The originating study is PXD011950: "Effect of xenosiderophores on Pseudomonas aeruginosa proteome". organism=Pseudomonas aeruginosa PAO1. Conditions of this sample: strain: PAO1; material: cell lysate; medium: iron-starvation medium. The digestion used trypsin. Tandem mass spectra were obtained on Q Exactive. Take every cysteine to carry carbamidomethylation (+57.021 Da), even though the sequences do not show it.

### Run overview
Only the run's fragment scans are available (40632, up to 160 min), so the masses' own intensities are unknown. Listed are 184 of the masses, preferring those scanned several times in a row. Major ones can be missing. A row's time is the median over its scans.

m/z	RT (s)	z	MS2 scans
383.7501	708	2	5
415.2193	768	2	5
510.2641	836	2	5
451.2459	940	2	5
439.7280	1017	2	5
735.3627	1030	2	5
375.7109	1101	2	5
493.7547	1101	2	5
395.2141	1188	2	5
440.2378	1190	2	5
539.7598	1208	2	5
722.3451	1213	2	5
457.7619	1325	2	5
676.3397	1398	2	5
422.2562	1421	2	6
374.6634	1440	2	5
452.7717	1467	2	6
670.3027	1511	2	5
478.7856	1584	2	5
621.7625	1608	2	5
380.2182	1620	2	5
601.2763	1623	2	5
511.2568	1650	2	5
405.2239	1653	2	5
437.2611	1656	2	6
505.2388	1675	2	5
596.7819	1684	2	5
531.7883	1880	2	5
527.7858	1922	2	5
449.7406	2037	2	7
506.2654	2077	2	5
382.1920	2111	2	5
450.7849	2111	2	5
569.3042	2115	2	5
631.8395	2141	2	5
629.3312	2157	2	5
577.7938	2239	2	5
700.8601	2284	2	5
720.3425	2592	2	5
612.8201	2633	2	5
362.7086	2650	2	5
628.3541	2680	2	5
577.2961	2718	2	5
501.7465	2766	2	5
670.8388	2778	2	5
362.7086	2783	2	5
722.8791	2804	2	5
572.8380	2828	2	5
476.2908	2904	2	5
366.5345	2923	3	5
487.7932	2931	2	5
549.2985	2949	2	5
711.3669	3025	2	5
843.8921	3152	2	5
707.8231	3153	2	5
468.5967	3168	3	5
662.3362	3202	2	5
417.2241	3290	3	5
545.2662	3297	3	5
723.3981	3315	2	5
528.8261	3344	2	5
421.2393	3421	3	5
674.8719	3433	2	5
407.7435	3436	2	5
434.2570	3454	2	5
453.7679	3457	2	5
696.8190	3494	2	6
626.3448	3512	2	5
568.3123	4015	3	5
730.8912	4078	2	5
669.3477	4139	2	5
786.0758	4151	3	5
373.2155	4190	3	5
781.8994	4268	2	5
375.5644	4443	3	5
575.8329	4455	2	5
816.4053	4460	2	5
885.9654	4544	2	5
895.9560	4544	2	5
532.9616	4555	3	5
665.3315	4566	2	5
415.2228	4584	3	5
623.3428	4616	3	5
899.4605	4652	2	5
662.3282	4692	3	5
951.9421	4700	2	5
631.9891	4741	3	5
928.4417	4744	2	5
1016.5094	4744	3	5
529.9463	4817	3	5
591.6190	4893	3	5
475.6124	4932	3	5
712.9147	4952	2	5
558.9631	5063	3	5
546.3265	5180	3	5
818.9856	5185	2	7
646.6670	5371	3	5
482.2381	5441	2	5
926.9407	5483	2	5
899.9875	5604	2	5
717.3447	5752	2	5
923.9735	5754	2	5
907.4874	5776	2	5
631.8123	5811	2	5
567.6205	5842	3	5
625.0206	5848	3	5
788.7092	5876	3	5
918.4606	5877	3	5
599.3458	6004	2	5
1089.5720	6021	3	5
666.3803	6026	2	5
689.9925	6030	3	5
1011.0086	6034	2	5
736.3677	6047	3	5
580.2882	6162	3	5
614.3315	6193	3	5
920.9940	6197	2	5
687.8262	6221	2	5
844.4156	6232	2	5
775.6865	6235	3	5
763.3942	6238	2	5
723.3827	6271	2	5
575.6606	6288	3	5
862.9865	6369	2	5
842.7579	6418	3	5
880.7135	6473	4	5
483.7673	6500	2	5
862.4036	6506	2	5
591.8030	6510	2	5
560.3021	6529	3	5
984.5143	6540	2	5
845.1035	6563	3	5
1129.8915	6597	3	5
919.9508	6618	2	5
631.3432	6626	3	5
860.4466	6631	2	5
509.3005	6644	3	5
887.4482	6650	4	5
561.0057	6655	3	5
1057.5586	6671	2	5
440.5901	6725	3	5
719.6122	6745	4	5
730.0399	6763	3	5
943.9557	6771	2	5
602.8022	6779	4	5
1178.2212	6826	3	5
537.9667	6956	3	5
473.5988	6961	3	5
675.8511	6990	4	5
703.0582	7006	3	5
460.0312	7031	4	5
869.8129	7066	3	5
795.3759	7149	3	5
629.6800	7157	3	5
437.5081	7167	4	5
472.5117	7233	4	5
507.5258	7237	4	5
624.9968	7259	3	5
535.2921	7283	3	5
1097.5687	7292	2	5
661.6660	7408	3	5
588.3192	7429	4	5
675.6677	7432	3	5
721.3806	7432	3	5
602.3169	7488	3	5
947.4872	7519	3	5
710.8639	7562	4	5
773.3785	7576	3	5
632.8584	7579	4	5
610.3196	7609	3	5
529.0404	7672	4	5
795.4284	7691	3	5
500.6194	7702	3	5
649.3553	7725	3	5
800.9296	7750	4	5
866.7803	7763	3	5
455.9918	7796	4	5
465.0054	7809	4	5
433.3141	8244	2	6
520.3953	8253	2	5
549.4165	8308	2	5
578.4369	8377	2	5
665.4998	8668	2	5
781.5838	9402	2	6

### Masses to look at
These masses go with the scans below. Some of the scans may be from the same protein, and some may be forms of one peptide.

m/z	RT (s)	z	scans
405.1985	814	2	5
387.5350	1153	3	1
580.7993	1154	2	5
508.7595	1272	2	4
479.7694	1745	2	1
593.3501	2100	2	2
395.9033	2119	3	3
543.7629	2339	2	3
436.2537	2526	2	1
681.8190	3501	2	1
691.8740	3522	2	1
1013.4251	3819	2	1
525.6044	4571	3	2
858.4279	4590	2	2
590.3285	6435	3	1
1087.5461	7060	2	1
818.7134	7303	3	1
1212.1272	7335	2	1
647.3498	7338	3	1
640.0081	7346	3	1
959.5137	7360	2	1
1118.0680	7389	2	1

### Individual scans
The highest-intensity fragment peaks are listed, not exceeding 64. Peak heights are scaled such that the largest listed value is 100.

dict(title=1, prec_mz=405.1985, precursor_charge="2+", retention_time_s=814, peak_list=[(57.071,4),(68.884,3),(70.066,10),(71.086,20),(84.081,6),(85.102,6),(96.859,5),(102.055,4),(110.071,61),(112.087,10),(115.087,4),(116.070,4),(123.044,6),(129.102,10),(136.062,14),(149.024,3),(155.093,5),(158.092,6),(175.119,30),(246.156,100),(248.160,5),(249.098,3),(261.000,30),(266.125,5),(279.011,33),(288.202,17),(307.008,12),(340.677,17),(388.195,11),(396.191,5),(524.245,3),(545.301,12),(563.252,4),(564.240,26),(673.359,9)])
Assignment: no confident match

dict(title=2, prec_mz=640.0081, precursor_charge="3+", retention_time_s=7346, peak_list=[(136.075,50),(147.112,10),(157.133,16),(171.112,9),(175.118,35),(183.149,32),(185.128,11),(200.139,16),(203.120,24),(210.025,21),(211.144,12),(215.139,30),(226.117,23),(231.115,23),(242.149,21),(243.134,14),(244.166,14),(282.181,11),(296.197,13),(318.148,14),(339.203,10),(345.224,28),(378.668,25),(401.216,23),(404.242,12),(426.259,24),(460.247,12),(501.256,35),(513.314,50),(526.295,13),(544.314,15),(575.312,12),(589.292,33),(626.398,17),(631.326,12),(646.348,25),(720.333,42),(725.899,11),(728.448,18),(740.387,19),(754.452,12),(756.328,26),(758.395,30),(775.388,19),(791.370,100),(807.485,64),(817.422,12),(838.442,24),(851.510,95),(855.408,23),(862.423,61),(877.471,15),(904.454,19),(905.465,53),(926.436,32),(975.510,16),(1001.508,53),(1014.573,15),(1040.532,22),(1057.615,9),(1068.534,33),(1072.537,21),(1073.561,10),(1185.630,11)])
Assignment: QVAFANLGAALSEADTALR (fairly confident)
Assignments:
  175.118 y1
  200.139 a2
  575.312 y5
  631.326 b6
  646.348 y6
  775.388 y7
  862.423 y8
  975.510 y9

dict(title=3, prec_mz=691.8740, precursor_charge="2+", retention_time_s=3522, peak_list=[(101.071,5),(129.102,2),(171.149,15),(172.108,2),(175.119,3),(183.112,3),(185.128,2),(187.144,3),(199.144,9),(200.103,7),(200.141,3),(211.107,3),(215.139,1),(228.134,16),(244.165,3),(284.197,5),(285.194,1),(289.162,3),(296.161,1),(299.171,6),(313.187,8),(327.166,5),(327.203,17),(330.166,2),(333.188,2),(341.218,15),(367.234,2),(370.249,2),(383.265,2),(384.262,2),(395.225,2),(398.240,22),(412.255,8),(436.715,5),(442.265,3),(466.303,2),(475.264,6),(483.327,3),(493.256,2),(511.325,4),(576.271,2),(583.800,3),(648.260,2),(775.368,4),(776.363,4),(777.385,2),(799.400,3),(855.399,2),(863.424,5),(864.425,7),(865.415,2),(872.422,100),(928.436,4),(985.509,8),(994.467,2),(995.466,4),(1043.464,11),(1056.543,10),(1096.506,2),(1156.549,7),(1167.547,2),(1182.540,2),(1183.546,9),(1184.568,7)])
Assignment: VVQALPGQDAASAR (confident)
Assignments:
  101.071 immonium Q
  171.149 a2
  172.108 QA-CO internal
  175.119 y1
  185.128 AL internal
  199.144 b2
  200.103 QA internal
  299.171 VQA internal
  313.187 QAL internal
  327.203 b3
  333.188 y3
  398.240 b4
  412.255 VQAL internal
  436.715 y9²⁺
  475.264 y5
  483.327 a5
  493.256 y10²⁺
  511.325 b5
  583.800 y12-H2O²⁺
  775.368 y8
  855.399 y9-NH3
  872.422 y9
  985.509 y10
  1056.543 y11
Probably mixed in: LNIDENQDTPPK, 2+, precursor 692.34. Ions: b2 228.134, y2 244.165, b3 341.218, y4 442.265, y7 799.400, y8 928.436, b9 1043.464, y10 1156.549

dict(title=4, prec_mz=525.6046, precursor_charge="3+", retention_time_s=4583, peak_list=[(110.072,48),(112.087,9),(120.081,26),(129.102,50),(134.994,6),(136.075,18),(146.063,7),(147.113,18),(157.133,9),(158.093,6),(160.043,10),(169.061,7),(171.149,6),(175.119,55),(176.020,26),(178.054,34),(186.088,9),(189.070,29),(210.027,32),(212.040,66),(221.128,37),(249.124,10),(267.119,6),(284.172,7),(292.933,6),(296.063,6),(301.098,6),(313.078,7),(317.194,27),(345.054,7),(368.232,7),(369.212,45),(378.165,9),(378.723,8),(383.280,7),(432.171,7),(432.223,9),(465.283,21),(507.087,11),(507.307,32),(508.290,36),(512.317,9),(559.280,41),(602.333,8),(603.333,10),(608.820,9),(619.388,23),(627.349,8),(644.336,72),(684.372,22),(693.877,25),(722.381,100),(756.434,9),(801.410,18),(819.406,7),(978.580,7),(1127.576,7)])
Assignment: MGVALARDESIDAAR (confident)
Assignments:
  112.087 immonium R-NH3
  158.093 y1-NH3
  175.119 y1
  189.070 b2
  317.194 y3
  432.223 y4
  608.820 y11²⁺
  644.336 y12²⁺
  693.877 y13²⁺
  722.381 y14²⁺

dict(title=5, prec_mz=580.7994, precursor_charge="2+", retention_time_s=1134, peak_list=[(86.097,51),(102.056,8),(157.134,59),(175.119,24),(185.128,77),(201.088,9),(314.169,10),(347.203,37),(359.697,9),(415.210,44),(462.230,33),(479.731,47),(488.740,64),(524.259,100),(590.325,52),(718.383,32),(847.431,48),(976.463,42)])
Assignment: LAEEQKDTAR (confident)
Assignments:
  86.097 immonium L/I
  102.056 immonium E
  157.134 a2
  175.119 y1
  185.128 b2
  201.088 AE internal
  314.169 b3
  347.203 y3
  359.697 y6²⁺
  415.210 y7-H2O²⁺
  462.230 y4
  479.731 y8-H2O²⁺
  488.740 y8²⁺
  524.259 y9²⁺
  590.325 y5
  718.383 y6
  847.431 y7
  976.463 y8

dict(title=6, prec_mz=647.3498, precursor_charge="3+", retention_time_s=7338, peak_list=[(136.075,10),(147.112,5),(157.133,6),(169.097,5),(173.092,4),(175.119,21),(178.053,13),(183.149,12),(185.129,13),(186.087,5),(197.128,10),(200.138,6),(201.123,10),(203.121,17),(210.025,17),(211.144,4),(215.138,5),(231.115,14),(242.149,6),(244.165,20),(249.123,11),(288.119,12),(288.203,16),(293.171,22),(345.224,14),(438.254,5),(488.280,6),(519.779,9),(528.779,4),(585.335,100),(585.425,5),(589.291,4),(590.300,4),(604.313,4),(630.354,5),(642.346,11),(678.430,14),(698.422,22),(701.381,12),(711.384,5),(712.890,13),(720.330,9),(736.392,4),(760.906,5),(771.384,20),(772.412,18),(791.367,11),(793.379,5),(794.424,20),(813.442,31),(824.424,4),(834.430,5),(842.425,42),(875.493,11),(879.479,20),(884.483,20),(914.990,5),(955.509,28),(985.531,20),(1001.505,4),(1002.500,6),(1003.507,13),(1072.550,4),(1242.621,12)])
Assignment: KAVDEVEALTADLPAELR (confident)
Assignments:
  157.133 AL-CO internal
  169.097 PA internal
  173.092 TA internal
  175.119 y1
  183.149 LP-CO internal
  185.129 AL internal
  197.128 LT-H2O internal
  200.138 b2
  211.144 LP internal
  215.138 LT internal
  288.119 TAD internal
  288.203 y2
  293.171 y5²⁺
  488.280 y4
  519.779 b10-H2O²⁺
  528.779 b10²⁺
  585.335 y5
  642.346 b6
  698.422 y6
  771.384 b7
  813.442 y7
  842.425 b8
  884.483 y8
  955.509 b9
  985.531 y9
  1242.621 b12

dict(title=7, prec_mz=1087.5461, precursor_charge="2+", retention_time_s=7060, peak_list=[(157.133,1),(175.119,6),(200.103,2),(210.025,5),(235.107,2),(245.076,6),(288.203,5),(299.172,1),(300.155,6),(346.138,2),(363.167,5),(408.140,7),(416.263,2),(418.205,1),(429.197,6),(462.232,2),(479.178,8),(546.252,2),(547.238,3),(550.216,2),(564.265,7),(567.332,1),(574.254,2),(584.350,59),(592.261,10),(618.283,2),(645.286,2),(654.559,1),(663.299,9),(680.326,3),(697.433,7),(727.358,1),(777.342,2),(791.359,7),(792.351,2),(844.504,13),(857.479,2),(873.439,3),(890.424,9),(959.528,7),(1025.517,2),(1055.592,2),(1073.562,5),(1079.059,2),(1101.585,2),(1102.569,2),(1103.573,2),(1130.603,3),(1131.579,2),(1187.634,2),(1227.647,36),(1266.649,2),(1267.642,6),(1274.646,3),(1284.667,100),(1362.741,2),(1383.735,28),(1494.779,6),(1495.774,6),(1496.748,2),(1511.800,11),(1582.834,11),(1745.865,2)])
Assignment: ALDEYAQVGPGNDFLPAQLR (confident)
Assignments:
  157.133 a2
  175.119 y1
  200.103 AQ internal
  235.107 YA internal
  245.076 DE internal
  288.203 y2
  299.172 AQV internal
  300.155 b3
  363.167 YAQ internal
  408.140 DEY internal
  416.263 y3
  429.197 b4
  462.232 YAQV internal
  479.178 DEYA internal
  564.265 a5
  574.254 b5-H2O
  584.350 y5
  592.261 b5
  645.286 b6-H2O
  663.299 b6
  697.433 y6
  791.359 b7
  844.504 y7
  890.424 b8
  959.528 y8
  1073.562 y9
  1130.603 y10
  1227.647 y11
  1266.649 y12-H2O
  1267.642 y12-NH3
  1284.667 y12
  1383.735 y13
  1494.779 y14-NH3
  1495.774 y14-NH3 13C
  1511.800 y14
  1582.834 y15

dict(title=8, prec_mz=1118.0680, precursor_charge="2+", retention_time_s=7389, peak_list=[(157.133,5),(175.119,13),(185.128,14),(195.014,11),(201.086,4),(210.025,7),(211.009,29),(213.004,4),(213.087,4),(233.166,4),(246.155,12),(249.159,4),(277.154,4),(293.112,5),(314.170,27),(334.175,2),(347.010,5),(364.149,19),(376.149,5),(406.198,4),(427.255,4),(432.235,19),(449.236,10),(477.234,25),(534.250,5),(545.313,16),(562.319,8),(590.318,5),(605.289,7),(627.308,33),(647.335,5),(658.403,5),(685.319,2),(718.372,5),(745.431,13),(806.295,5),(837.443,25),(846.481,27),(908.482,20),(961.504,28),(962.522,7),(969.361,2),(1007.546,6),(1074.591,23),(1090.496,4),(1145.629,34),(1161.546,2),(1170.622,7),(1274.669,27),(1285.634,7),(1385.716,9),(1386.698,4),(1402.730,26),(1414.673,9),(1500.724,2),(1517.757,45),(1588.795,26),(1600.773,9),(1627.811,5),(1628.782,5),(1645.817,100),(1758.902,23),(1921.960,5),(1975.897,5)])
Assignment: IAEYLGADQEALDTSLLWAR (confident)
Assignments:
  157.133 a2
  175.119 y1
  185.128 b2
  201.086 AE internal
  246.155 y2
  249.159 YL-CO internal
  277.154 YL internal
  293.112 EY internal
  314.170 b3
  334.175 YLG internal
  364.149 AEY internal
  406.198 EYL internal
  432.235 y3
  449.236 a4
  477.234 b4
  545.313 y4
  562.319 a5
  590.318 b5
  647.335 b6
  658.403 y5
  718.372 b7
  745.431 y6
  846.481 y7
  961.504 y8
  1074.591 y9
  1090.496 b10
  1145.629 y10
  1161.546 b11
  1274.669 y11
  1402.730 y12
  1500.724 y13-NH3
  1517.757 y13
  1588.795 y14
  1627.811 y15-H2O
  1628.782 y15-NH3
  1645.817 y15
  1758.902 y16
  1921.960 y17
Probably mixed in: LFPDYWEDYVAPIPPEER, 2+, precursor 1118.53. Ions: y5 627.308, y7 837.443, y8 908.482, y9 1007.546, y11 1285.634, y12 1414.673, y16 1975.897

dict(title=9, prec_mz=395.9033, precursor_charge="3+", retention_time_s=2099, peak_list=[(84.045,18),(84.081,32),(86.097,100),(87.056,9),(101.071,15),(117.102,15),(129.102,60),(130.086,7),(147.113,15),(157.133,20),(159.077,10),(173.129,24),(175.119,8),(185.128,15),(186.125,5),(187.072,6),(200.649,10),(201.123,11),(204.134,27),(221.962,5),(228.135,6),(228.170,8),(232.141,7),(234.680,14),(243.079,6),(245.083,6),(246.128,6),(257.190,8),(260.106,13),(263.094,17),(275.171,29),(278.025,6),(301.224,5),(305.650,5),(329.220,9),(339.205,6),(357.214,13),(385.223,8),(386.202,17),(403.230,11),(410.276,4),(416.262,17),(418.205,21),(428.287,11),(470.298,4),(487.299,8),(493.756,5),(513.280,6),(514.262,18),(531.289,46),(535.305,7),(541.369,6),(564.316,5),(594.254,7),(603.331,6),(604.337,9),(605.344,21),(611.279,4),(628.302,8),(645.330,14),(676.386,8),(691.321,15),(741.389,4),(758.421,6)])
Assignment: VKTVLNQQAGK (confident)
Assignments:
  84.045 immonium Q-NH3
  84.081 immonium K-NH3
  86.097 immonium L/I
  87.056 immonium N
  101.071 immonium Q
  129.102 y1-H2O
  130.086 y1-NH3
  147.113 y1
  173.129 TV-CO internal
  186.125 y2-H2O
  201.123 TV internal
  204.134 y2
  228.135 LN internal
  228.170 b2
  275.171 y3
  301.224 a3
  329.220 b3
  386.202 y4-NH3
  403.230 y4
  410.276 b4-H2O
  428.287 b4
  514.262 y5-NH3
  531.289 y5
  535.305 y10-NH3²⁺
  541.369 b5
  628.302 y6-NH3
  645.330 y6
  741.389 y7-NH3
  758.421 y7

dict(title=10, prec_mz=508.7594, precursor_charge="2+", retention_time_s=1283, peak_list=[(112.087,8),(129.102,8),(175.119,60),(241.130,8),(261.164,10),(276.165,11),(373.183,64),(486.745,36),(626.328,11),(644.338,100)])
Assignment: TRDPGVSER (fairly confident)
Assignments:
  112.087 immonium R-NH3
  175.119 y1
  241.130 b2-NH3
  373.183 b3
  626.328 b6
  644.338 y6

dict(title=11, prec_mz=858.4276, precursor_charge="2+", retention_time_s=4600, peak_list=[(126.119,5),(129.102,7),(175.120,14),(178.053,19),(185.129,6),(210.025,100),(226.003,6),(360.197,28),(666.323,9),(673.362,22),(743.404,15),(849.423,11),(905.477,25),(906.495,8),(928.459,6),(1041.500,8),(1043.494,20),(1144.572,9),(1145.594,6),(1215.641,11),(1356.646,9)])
Assignment: ALAELCGGRDALEQGR (fairly confident)
Assignments:
  175.120 y1
  185.129 b2
  360.197 y3
  666.323 y12²⁺
  673.362 y6
  849.423 parent-H2O²⁺
  928.459 b9
  1041.500 y10-NH3
  1043.494 b10
  1356.646 b13

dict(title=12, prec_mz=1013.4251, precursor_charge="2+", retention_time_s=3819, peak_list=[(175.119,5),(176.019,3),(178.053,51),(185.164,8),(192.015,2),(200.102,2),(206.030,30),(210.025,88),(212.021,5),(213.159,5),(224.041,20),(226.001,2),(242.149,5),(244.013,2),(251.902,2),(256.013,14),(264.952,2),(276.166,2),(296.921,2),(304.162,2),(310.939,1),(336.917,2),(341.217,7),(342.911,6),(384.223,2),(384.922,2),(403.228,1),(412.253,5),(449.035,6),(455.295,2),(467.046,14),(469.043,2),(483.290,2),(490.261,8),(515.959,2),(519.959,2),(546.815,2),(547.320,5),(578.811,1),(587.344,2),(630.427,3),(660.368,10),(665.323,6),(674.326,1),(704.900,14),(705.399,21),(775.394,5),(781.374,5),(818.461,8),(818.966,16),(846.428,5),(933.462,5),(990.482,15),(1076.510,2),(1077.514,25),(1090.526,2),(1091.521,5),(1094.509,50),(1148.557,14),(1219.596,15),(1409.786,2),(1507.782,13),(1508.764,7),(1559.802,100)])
Assignment: unassigned

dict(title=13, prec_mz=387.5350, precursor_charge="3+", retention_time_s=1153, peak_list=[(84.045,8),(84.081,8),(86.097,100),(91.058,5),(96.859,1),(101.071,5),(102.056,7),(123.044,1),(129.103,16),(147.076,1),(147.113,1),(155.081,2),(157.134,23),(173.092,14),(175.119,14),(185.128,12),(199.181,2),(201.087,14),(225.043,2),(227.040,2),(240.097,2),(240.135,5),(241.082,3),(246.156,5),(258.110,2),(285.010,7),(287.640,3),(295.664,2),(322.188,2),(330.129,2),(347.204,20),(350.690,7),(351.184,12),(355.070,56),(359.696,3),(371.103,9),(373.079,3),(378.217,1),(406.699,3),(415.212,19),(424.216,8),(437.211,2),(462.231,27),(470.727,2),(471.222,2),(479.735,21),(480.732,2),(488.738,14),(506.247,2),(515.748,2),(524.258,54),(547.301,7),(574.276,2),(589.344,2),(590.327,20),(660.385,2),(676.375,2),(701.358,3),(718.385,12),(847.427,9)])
Same neutral mass as scan 5, in a different charge state and at about the same time. Recurring here: that scan's y3, y4, y5, y6, y6²⁺, y7, y8²⁺ and y9²⁺.
Assignment: LAEEQKDTAR (confident)
Assignments:
  84.045 immonium E-H2O
  84.081 immonium K-NH3
  86.097 immonium L/I
  101.071 immonium Q
  102.056 immonium E
  155.081 TA-H2O internal
  157.134 a2
  173.092 TA internal
  175.119 y1
  185.128 b2
  201.087 AE internal
  240.097 EQ-H2O internal
  246.156 y2
  258.110 EQ internal
  295.664 y5²⁺
  330.129 AEE internal
  347.204 y3
  350.690 y6-H2O²⁺
  351.184 y6-NH3²⁺
  359.696 y6²⁺
  415.212 y7-H2O²⁺
  424.216 y7²⁺
  462.231 y4
  479.735 y8-H2O²⁺
  488.738 y8²⁺
  515.748 y9-NH3²⁺
  524.258 y9²⁺
  590.327 y5
  701.358 y6-NH3
  718.385 y6
  847.427 y7

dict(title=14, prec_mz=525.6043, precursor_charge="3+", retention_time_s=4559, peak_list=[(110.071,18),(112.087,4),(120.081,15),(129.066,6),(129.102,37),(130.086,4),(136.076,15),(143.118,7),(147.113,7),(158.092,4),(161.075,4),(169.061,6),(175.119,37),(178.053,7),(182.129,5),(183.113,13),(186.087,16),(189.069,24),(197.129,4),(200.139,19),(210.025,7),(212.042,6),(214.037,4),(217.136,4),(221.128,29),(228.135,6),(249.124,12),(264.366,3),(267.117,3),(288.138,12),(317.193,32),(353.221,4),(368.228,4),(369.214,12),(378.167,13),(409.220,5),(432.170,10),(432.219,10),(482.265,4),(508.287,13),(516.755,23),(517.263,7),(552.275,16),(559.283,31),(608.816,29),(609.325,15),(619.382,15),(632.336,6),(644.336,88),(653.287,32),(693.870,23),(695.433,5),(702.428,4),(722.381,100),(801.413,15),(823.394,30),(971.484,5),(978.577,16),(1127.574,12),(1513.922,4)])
The same precursor as scan 4 and at about the same time. Shared peaks include scan 4's b2, y1, y3, y4, y11²⁺, y12²⁺, y13²⁺ and y14²⁺.
Assignment: MGVALARDESIDAAR (confident)
Assignments:
  112.087 immonium R-NH3
  158.092 y1-NH3
  161.075 a2
  175.119 y1
  189.069 b2
  228.135 GVA internal
  288.138 b3
  317.193 y3
  432.219 y4
  516.755 y9²⁺
  552.275 y10²⁺
  608.816 y11²⁺
  632.336 y6
  644.336 y12²⁺
  693.870 y13²⁺
  722.381 y14²⁺

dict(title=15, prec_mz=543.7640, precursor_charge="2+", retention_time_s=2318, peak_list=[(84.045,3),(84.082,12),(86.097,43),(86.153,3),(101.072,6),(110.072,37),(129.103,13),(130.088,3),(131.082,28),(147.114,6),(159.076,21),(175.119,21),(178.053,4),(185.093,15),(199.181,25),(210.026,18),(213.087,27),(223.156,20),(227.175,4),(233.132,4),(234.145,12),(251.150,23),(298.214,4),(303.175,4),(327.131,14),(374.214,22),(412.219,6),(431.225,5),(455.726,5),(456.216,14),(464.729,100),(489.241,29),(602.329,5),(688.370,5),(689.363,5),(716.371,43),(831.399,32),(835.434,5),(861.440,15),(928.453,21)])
Assignment: SAPDNLDAQR (confident)
Assignments:
  84.045 immonium Q-NH3
  86.097 immonium L/I
  101.072 immonium Q
  131.082 a2
  159.076 b2
  175.119 y1
  185.093 PD-CO internal
  213.087 PD internal
  303.175 y2
  327.131 PDN internal
  374.214 y3
  455.726 y8-H2O²⁺
  456.216 y8-NH3²⁺
  464.729 y8²⁺
  489.241 y4
  602.329 y5
  716.371 y6
  831.399 y7
  928.453 y8

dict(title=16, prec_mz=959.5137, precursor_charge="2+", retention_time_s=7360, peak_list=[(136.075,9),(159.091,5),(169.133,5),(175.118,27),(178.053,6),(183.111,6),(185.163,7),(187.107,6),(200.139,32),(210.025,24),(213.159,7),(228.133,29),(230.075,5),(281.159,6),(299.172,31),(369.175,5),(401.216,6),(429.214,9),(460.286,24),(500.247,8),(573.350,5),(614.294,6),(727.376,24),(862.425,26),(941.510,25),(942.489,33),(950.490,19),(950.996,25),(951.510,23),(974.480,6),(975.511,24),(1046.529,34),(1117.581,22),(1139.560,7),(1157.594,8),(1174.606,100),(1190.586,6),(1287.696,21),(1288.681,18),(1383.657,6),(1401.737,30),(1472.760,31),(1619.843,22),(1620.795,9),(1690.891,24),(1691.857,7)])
Same neutral mass as scan 2, in a different charge state and at about the same time. Recurring here: scan 2's y1, y8 and y9.
Assignment: QVAFANLGAALSEADTALR (fairly confident)
Assignments:
  175.118 y1
  200.139 a2
  228.133 b2
  281.159 b3-H2O
  299.172 b3
  429.214 b4-NH3
  460.286 y4
  500.247 b5-NH3
  614.294 b6-NH3
  727.376 b7-NH3
  862.425 y8
  950.490 parent-H2O²⁺
  950.996 parent-NH3²⁺
  975.511 y9
  1046.529 y10
  1117.581 y11
  1157.594 y12-NH3
  1174.606 y12
  1287.696 y13
  1401.737 y14
  1472.760 y15
  1619.843 y16
  1690.891 y17

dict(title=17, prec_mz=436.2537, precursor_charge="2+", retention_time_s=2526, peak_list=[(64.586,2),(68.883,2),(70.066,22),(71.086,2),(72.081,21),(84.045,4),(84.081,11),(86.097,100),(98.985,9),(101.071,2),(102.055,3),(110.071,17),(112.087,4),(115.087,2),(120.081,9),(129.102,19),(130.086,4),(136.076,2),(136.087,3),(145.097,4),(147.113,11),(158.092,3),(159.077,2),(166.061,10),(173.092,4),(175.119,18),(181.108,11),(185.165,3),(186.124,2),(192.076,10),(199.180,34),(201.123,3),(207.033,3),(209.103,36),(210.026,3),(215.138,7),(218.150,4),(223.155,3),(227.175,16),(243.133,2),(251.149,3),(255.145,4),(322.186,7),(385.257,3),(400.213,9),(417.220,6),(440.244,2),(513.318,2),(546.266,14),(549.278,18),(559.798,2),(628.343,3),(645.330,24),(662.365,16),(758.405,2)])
Assignment: LLVEQNR (confident)
Assignments:
  72.081 immonium V
  84.045 immonium E-H2O
  86.097 immonium L/I
  101.071 immonium Q
  102.055 immonium E
  112.087 immonium R-NH3
  158.092 y1-NH3
  175.119 y1
  199.180 a2
  227.175 b2
  417.220 y3
  546.266 y4
  645.330 y5

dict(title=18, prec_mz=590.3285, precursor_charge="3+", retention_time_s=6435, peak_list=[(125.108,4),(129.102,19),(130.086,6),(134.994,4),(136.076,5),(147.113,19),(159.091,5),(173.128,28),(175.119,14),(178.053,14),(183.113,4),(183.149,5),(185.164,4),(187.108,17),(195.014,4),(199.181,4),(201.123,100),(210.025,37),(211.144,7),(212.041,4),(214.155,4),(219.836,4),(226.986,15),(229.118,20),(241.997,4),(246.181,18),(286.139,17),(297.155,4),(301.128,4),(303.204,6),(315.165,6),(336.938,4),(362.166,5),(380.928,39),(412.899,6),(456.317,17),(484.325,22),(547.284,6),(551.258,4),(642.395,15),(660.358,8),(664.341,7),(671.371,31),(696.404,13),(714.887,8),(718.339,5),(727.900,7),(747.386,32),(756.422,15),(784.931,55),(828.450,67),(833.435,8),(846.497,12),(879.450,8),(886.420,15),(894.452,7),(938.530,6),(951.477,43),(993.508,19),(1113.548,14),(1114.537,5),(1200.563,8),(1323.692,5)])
Assignment: LSGGIGSWRGDNLPLVK (confident)
Assignments:
  129.102 y1-H2O
  130.086 y1-NH3
  147.113 y1
  159.091 immonium W
  173.128 a2
  183.113 b2-H2O
  183.149 LP-CO internal
  201.123 b2
  211.144 LP internal
  246.181 y2
  297.155 b4-H2O
  315.165 b4
  456.317 y4
  671.371 y12²⁺
  727.900 y13²⁺
  756.422 y14²⁺
  784.931 y15²⁺
  828.450 y16²⁺
  1200.563 b12
Probably mixed in: DLGFSLDEVGK, 2+, precursor 590.30. Ions: b2 229.118, b3 286.139, y3 303.204, y6 660.358, y7 747.386, y8 894.452, y9 951.477

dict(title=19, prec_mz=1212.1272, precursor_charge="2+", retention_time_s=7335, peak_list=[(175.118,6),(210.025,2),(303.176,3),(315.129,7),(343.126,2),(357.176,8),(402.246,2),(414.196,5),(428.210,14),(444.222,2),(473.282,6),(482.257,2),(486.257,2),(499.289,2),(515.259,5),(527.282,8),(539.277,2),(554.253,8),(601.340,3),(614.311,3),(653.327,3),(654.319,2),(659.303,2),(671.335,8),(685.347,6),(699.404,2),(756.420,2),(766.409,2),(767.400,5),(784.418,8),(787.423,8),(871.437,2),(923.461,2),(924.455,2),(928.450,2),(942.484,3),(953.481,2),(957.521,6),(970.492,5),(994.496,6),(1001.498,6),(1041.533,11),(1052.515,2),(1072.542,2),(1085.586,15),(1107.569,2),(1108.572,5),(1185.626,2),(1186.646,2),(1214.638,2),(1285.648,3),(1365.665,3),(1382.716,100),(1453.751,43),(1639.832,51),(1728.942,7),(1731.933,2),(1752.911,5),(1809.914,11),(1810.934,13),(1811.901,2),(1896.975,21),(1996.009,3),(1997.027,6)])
Assignment: LDQAVSGIWAPAEGAGLWQAVQR (confident)
Assignments:
  175.118 y1
  303.176 y2
  315.129 DQA internal
  357.176 b3
  402.246 y3
  414.196 DQAV internal
  428.210 b4
  444.222 SGIW internal
  473.282 y4
  499.289 a5
  527.282 b5
  601.340 y5
  614.311 b6
  653.327 b7-H2O
  671.335 b7
  756.420 a8
  766.409 b8-H2O
  767.400 b8-NH3
  784.418 b8
  787.423 y6
  953.481 b9-NH3
  957.521 y8
  970.492 b9
  1041.533 b10
  1085.586 y10
  1214.638 y11
  1285.648 y12
  1382.716 y13
  1453.751 y14
  1639.832 y15
  1752.911 y16
  1809.914 y17
  1896.975 y18
  1996.009 y19
  1997.027 y19 13C

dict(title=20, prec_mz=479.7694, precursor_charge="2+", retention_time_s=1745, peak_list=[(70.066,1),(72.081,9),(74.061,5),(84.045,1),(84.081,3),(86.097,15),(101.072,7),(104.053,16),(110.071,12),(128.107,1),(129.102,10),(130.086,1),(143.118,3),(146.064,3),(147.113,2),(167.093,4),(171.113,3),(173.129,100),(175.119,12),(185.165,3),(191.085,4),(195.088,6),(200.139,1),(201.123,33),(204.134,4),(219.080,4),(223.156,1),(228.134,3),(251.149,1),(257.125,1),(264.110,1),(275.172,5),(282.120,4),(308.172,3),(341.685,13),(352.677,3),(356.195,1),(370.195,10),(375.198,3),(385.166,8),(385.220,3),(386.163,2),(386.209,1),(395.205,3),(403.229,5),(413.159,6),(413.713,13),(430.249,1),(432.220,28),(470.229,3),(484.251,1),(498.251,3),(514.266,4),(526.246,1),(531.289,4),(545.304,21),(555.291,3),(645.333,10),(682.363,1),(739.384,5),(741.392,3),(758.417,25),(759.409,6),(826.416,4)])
Compared with scan 9, this peptide measures about 227.16 Da lighter. Shared peaks include that scan's y1, y2, y3, y4, y5, y6 and y7. Moved by the same mass: scan 9's b4 to 201.123 (b2 here).
Assignment: TVLNQQAGK (confident)
Assignments:
  72.081 immonium V
  74.061 a1
  84.045 immonium Q-NH3
  84.081 immonium K-NH3
  86.097 immonium L/I
  101.072 immonium Q
  129.102 y1-H2O
  130.086 y1-NH3
  147.113 y1
  173.129 a2
  200.139 LN-CO internal
  201.123 b2
  204.134 y2
  228.134 LN internal
  257.125 QQ internal
  275.172 y3
  356.195 LNQ internal
  385.220 y4-H2O
  403.229 y4
  484.251 LNQQ internal
  514.266 y5-NH3
  531.289 y5
  645.333 y6
  741.392 y7-NH3
  758.417 y7
Probably mixed in: MSGHLGAER, 2+, precursor 479.23. Ions: y1 175.119, b2 219.080, y3 375.198, b4 413.159, y4 432.220, b5 526.246, y5 545.304, y6 682.363, y7 739.384, y8 826.416

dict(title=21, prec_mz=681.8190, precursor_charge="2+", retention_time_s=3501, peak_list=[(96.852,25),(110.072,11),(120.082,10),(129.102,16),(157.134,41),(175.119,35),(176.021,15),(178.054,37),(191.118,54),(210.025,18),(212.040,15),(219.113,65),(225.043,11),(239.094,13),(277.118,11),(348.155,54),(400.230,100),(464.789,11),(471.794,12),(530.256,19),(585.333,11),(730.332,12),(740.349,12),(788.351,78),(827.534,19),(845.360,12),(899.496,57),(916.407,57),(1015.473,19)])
Assignment: AFEVQGTDDPQR (confident)
Assignments:
  120.082 immonium F
  175.119 y1
  191.118 a2
  219.113 b2
  277.118 FE internal
  348.155 b3
  400.230 y3
  788.351 y7
  916.407 y8
  1015.473 y9

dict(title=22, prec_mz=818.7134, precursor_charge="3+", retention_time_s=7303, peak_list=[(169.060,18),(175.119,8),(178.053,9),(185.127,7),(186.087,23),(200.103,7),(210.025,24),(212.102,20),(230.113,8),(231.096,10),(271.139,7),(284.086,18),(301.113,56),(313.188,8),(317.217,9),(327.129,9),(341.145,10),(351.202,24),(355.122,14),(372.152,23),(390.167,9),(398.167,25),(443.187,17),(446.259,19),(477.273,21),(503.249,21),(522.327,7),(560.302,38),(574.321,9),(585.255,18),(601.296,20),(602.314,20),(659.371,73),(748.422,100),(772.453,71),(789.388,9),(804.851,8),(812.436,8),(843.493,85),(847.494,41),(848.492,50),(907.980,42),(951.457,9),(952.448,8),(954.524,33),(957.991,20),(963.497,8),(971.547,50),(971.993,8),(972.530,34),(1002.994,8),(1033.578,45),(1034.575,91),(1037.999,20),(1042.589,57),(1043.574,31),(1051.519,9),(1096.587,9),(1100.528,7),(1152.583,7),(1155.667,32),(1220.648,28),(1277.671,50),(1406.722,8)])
Assignment: no confident match

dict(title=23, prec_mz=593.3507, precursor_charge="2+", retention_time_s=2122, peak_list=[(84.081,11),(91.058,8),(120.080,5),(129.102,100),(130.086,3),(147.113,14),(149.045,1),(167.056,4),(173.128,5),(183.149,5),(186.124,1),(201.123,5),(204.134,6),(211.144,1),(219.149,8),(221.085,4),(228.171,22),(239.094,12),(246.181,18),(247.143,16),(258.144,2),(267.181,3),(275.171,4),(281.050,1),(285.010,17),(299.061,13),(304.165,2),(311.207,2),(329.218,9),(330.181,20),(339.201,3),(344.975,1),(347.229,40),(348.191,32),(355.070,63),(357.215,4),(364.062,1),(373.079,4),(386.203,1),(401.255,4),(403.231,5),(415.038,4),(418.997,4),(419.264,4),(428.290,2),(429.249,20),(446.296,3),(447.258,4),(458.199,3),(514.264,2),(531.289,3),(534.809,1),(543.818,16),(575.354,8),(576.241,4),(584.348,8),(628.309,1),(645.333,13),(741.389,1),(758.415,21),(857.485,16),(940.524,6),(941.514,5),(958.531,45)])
The same neutral mass as scan 9, in a different charge state and at about the same time. Shared peaks include scan 9's b4, y1, y2, y3, y4, y5, y6 and y7.
Assignment: VKTVLNQQAGK (confident)
Assignments:
  84.081 immonium K-NH3
  129.102 y1-H2O
  130.086 y1-NH3
  147.113 y1
  186.124 y2-H2O
  204.134 y2
  211.144 b2-NH3
  228.171 b2
  258.144 y3-NH3
  275.171 y3
  311.207 b3-H2O
  329.218 b3
  386.203 y4-NH3
  403.231 y4
  428.290 b4
  429.249 y8²⁺
  514.264 y5-NH3
  531.289 y5
  534.809 y10-H2O²⁺
  543.818 y10²⁺
  584.348 parent-H2O²⁺
  628.309 y6-NH3
  645.333 y6
  741.389 y7-NH3
  758.415 y7
  857.485 y8
  940.524 y9-H2O
  941.514 y9-NH3
  958.531 y9

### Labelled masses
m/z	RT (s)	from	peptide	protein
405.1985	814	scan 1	unknown	-
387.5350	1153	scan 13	LAEEQKDTAR	PA4667
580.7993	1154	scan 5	LAEEQKDTAR	PA4667
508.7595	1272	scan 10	TRDPGVSER	PA4667
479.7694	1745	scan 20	TVLNQQAGK	rpmC
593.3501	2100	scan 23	VKTVLNQQAGK	rpmC
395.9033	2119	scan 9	VKTVLNQQAGK	rpmC
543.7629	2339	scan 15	SAPDNLDAQR	PA4667
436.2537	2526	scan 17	LLVEQNR	PA4667
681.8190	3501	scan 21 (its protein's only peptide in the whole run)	AFEVQGTDDPQR	Uncharacterized protein (Q9I5Q8) (rests on one peptide)
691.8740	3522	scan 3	VVQALPGQDAASAR	hisZ
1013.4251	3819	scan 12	unknown	-
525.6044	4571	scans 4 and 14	MGVALARDESIDAAR	purT
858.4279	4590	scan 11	ALAELCGGRDALEQGR	hisZ
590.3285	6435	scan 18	LSGGIGSWRGDNLPLVK	Rhodanese domain-containing protein (Q9HU54)
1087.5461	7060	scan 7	ALDEYAQVGPGNDFLPAQLR	PA4667
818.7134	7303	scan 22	unknown	-
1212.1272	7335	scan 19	LDQAVSGIWAPAEGAGLWQAVQR	hisZ
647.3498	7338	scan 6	KAVDEVEALTADLPAELR	hisZ
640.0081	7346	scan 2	QVAFANLGAALSEADTALR	purT
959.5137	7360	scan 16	QVAFANLGAALSEADTALR	purT
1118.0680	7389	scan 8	IAEYLGADQEALDTSLLWAR	PA4667

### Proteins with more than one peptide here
- Scans 2, 4, 14 and 16: 2 peptides of Formate-dependent phosphoribosylglycinamide formyltransferase (purT, Q9HXP3). These scans cover residues 334-352 and 365-379 of its 393 residues.
- Scans 3, 6, 11 and 19: 4 peptides of ATP phosphoribosyltransferase regulatory subunit (hisZ, Q9HUM5). These scans cover residues 193-210, 215-230, 329-351 and 359-372 of its 394 residues.
- Scans 5, 7, 8, 10, 13, 15 and 17: 6 peptides of TPR repeat-containing protein PA4667 (PA4667, P42810). These scans cover residues 97-105, 109-138, 278-284 and 346-375 of its 590 residues.
- Scans 9, 20 and 23: 2 peptides of Large ribosomal subunit protein uL29 (rpmC, Q9HWE3). These scans cover residues 53-63 of its 63 residues.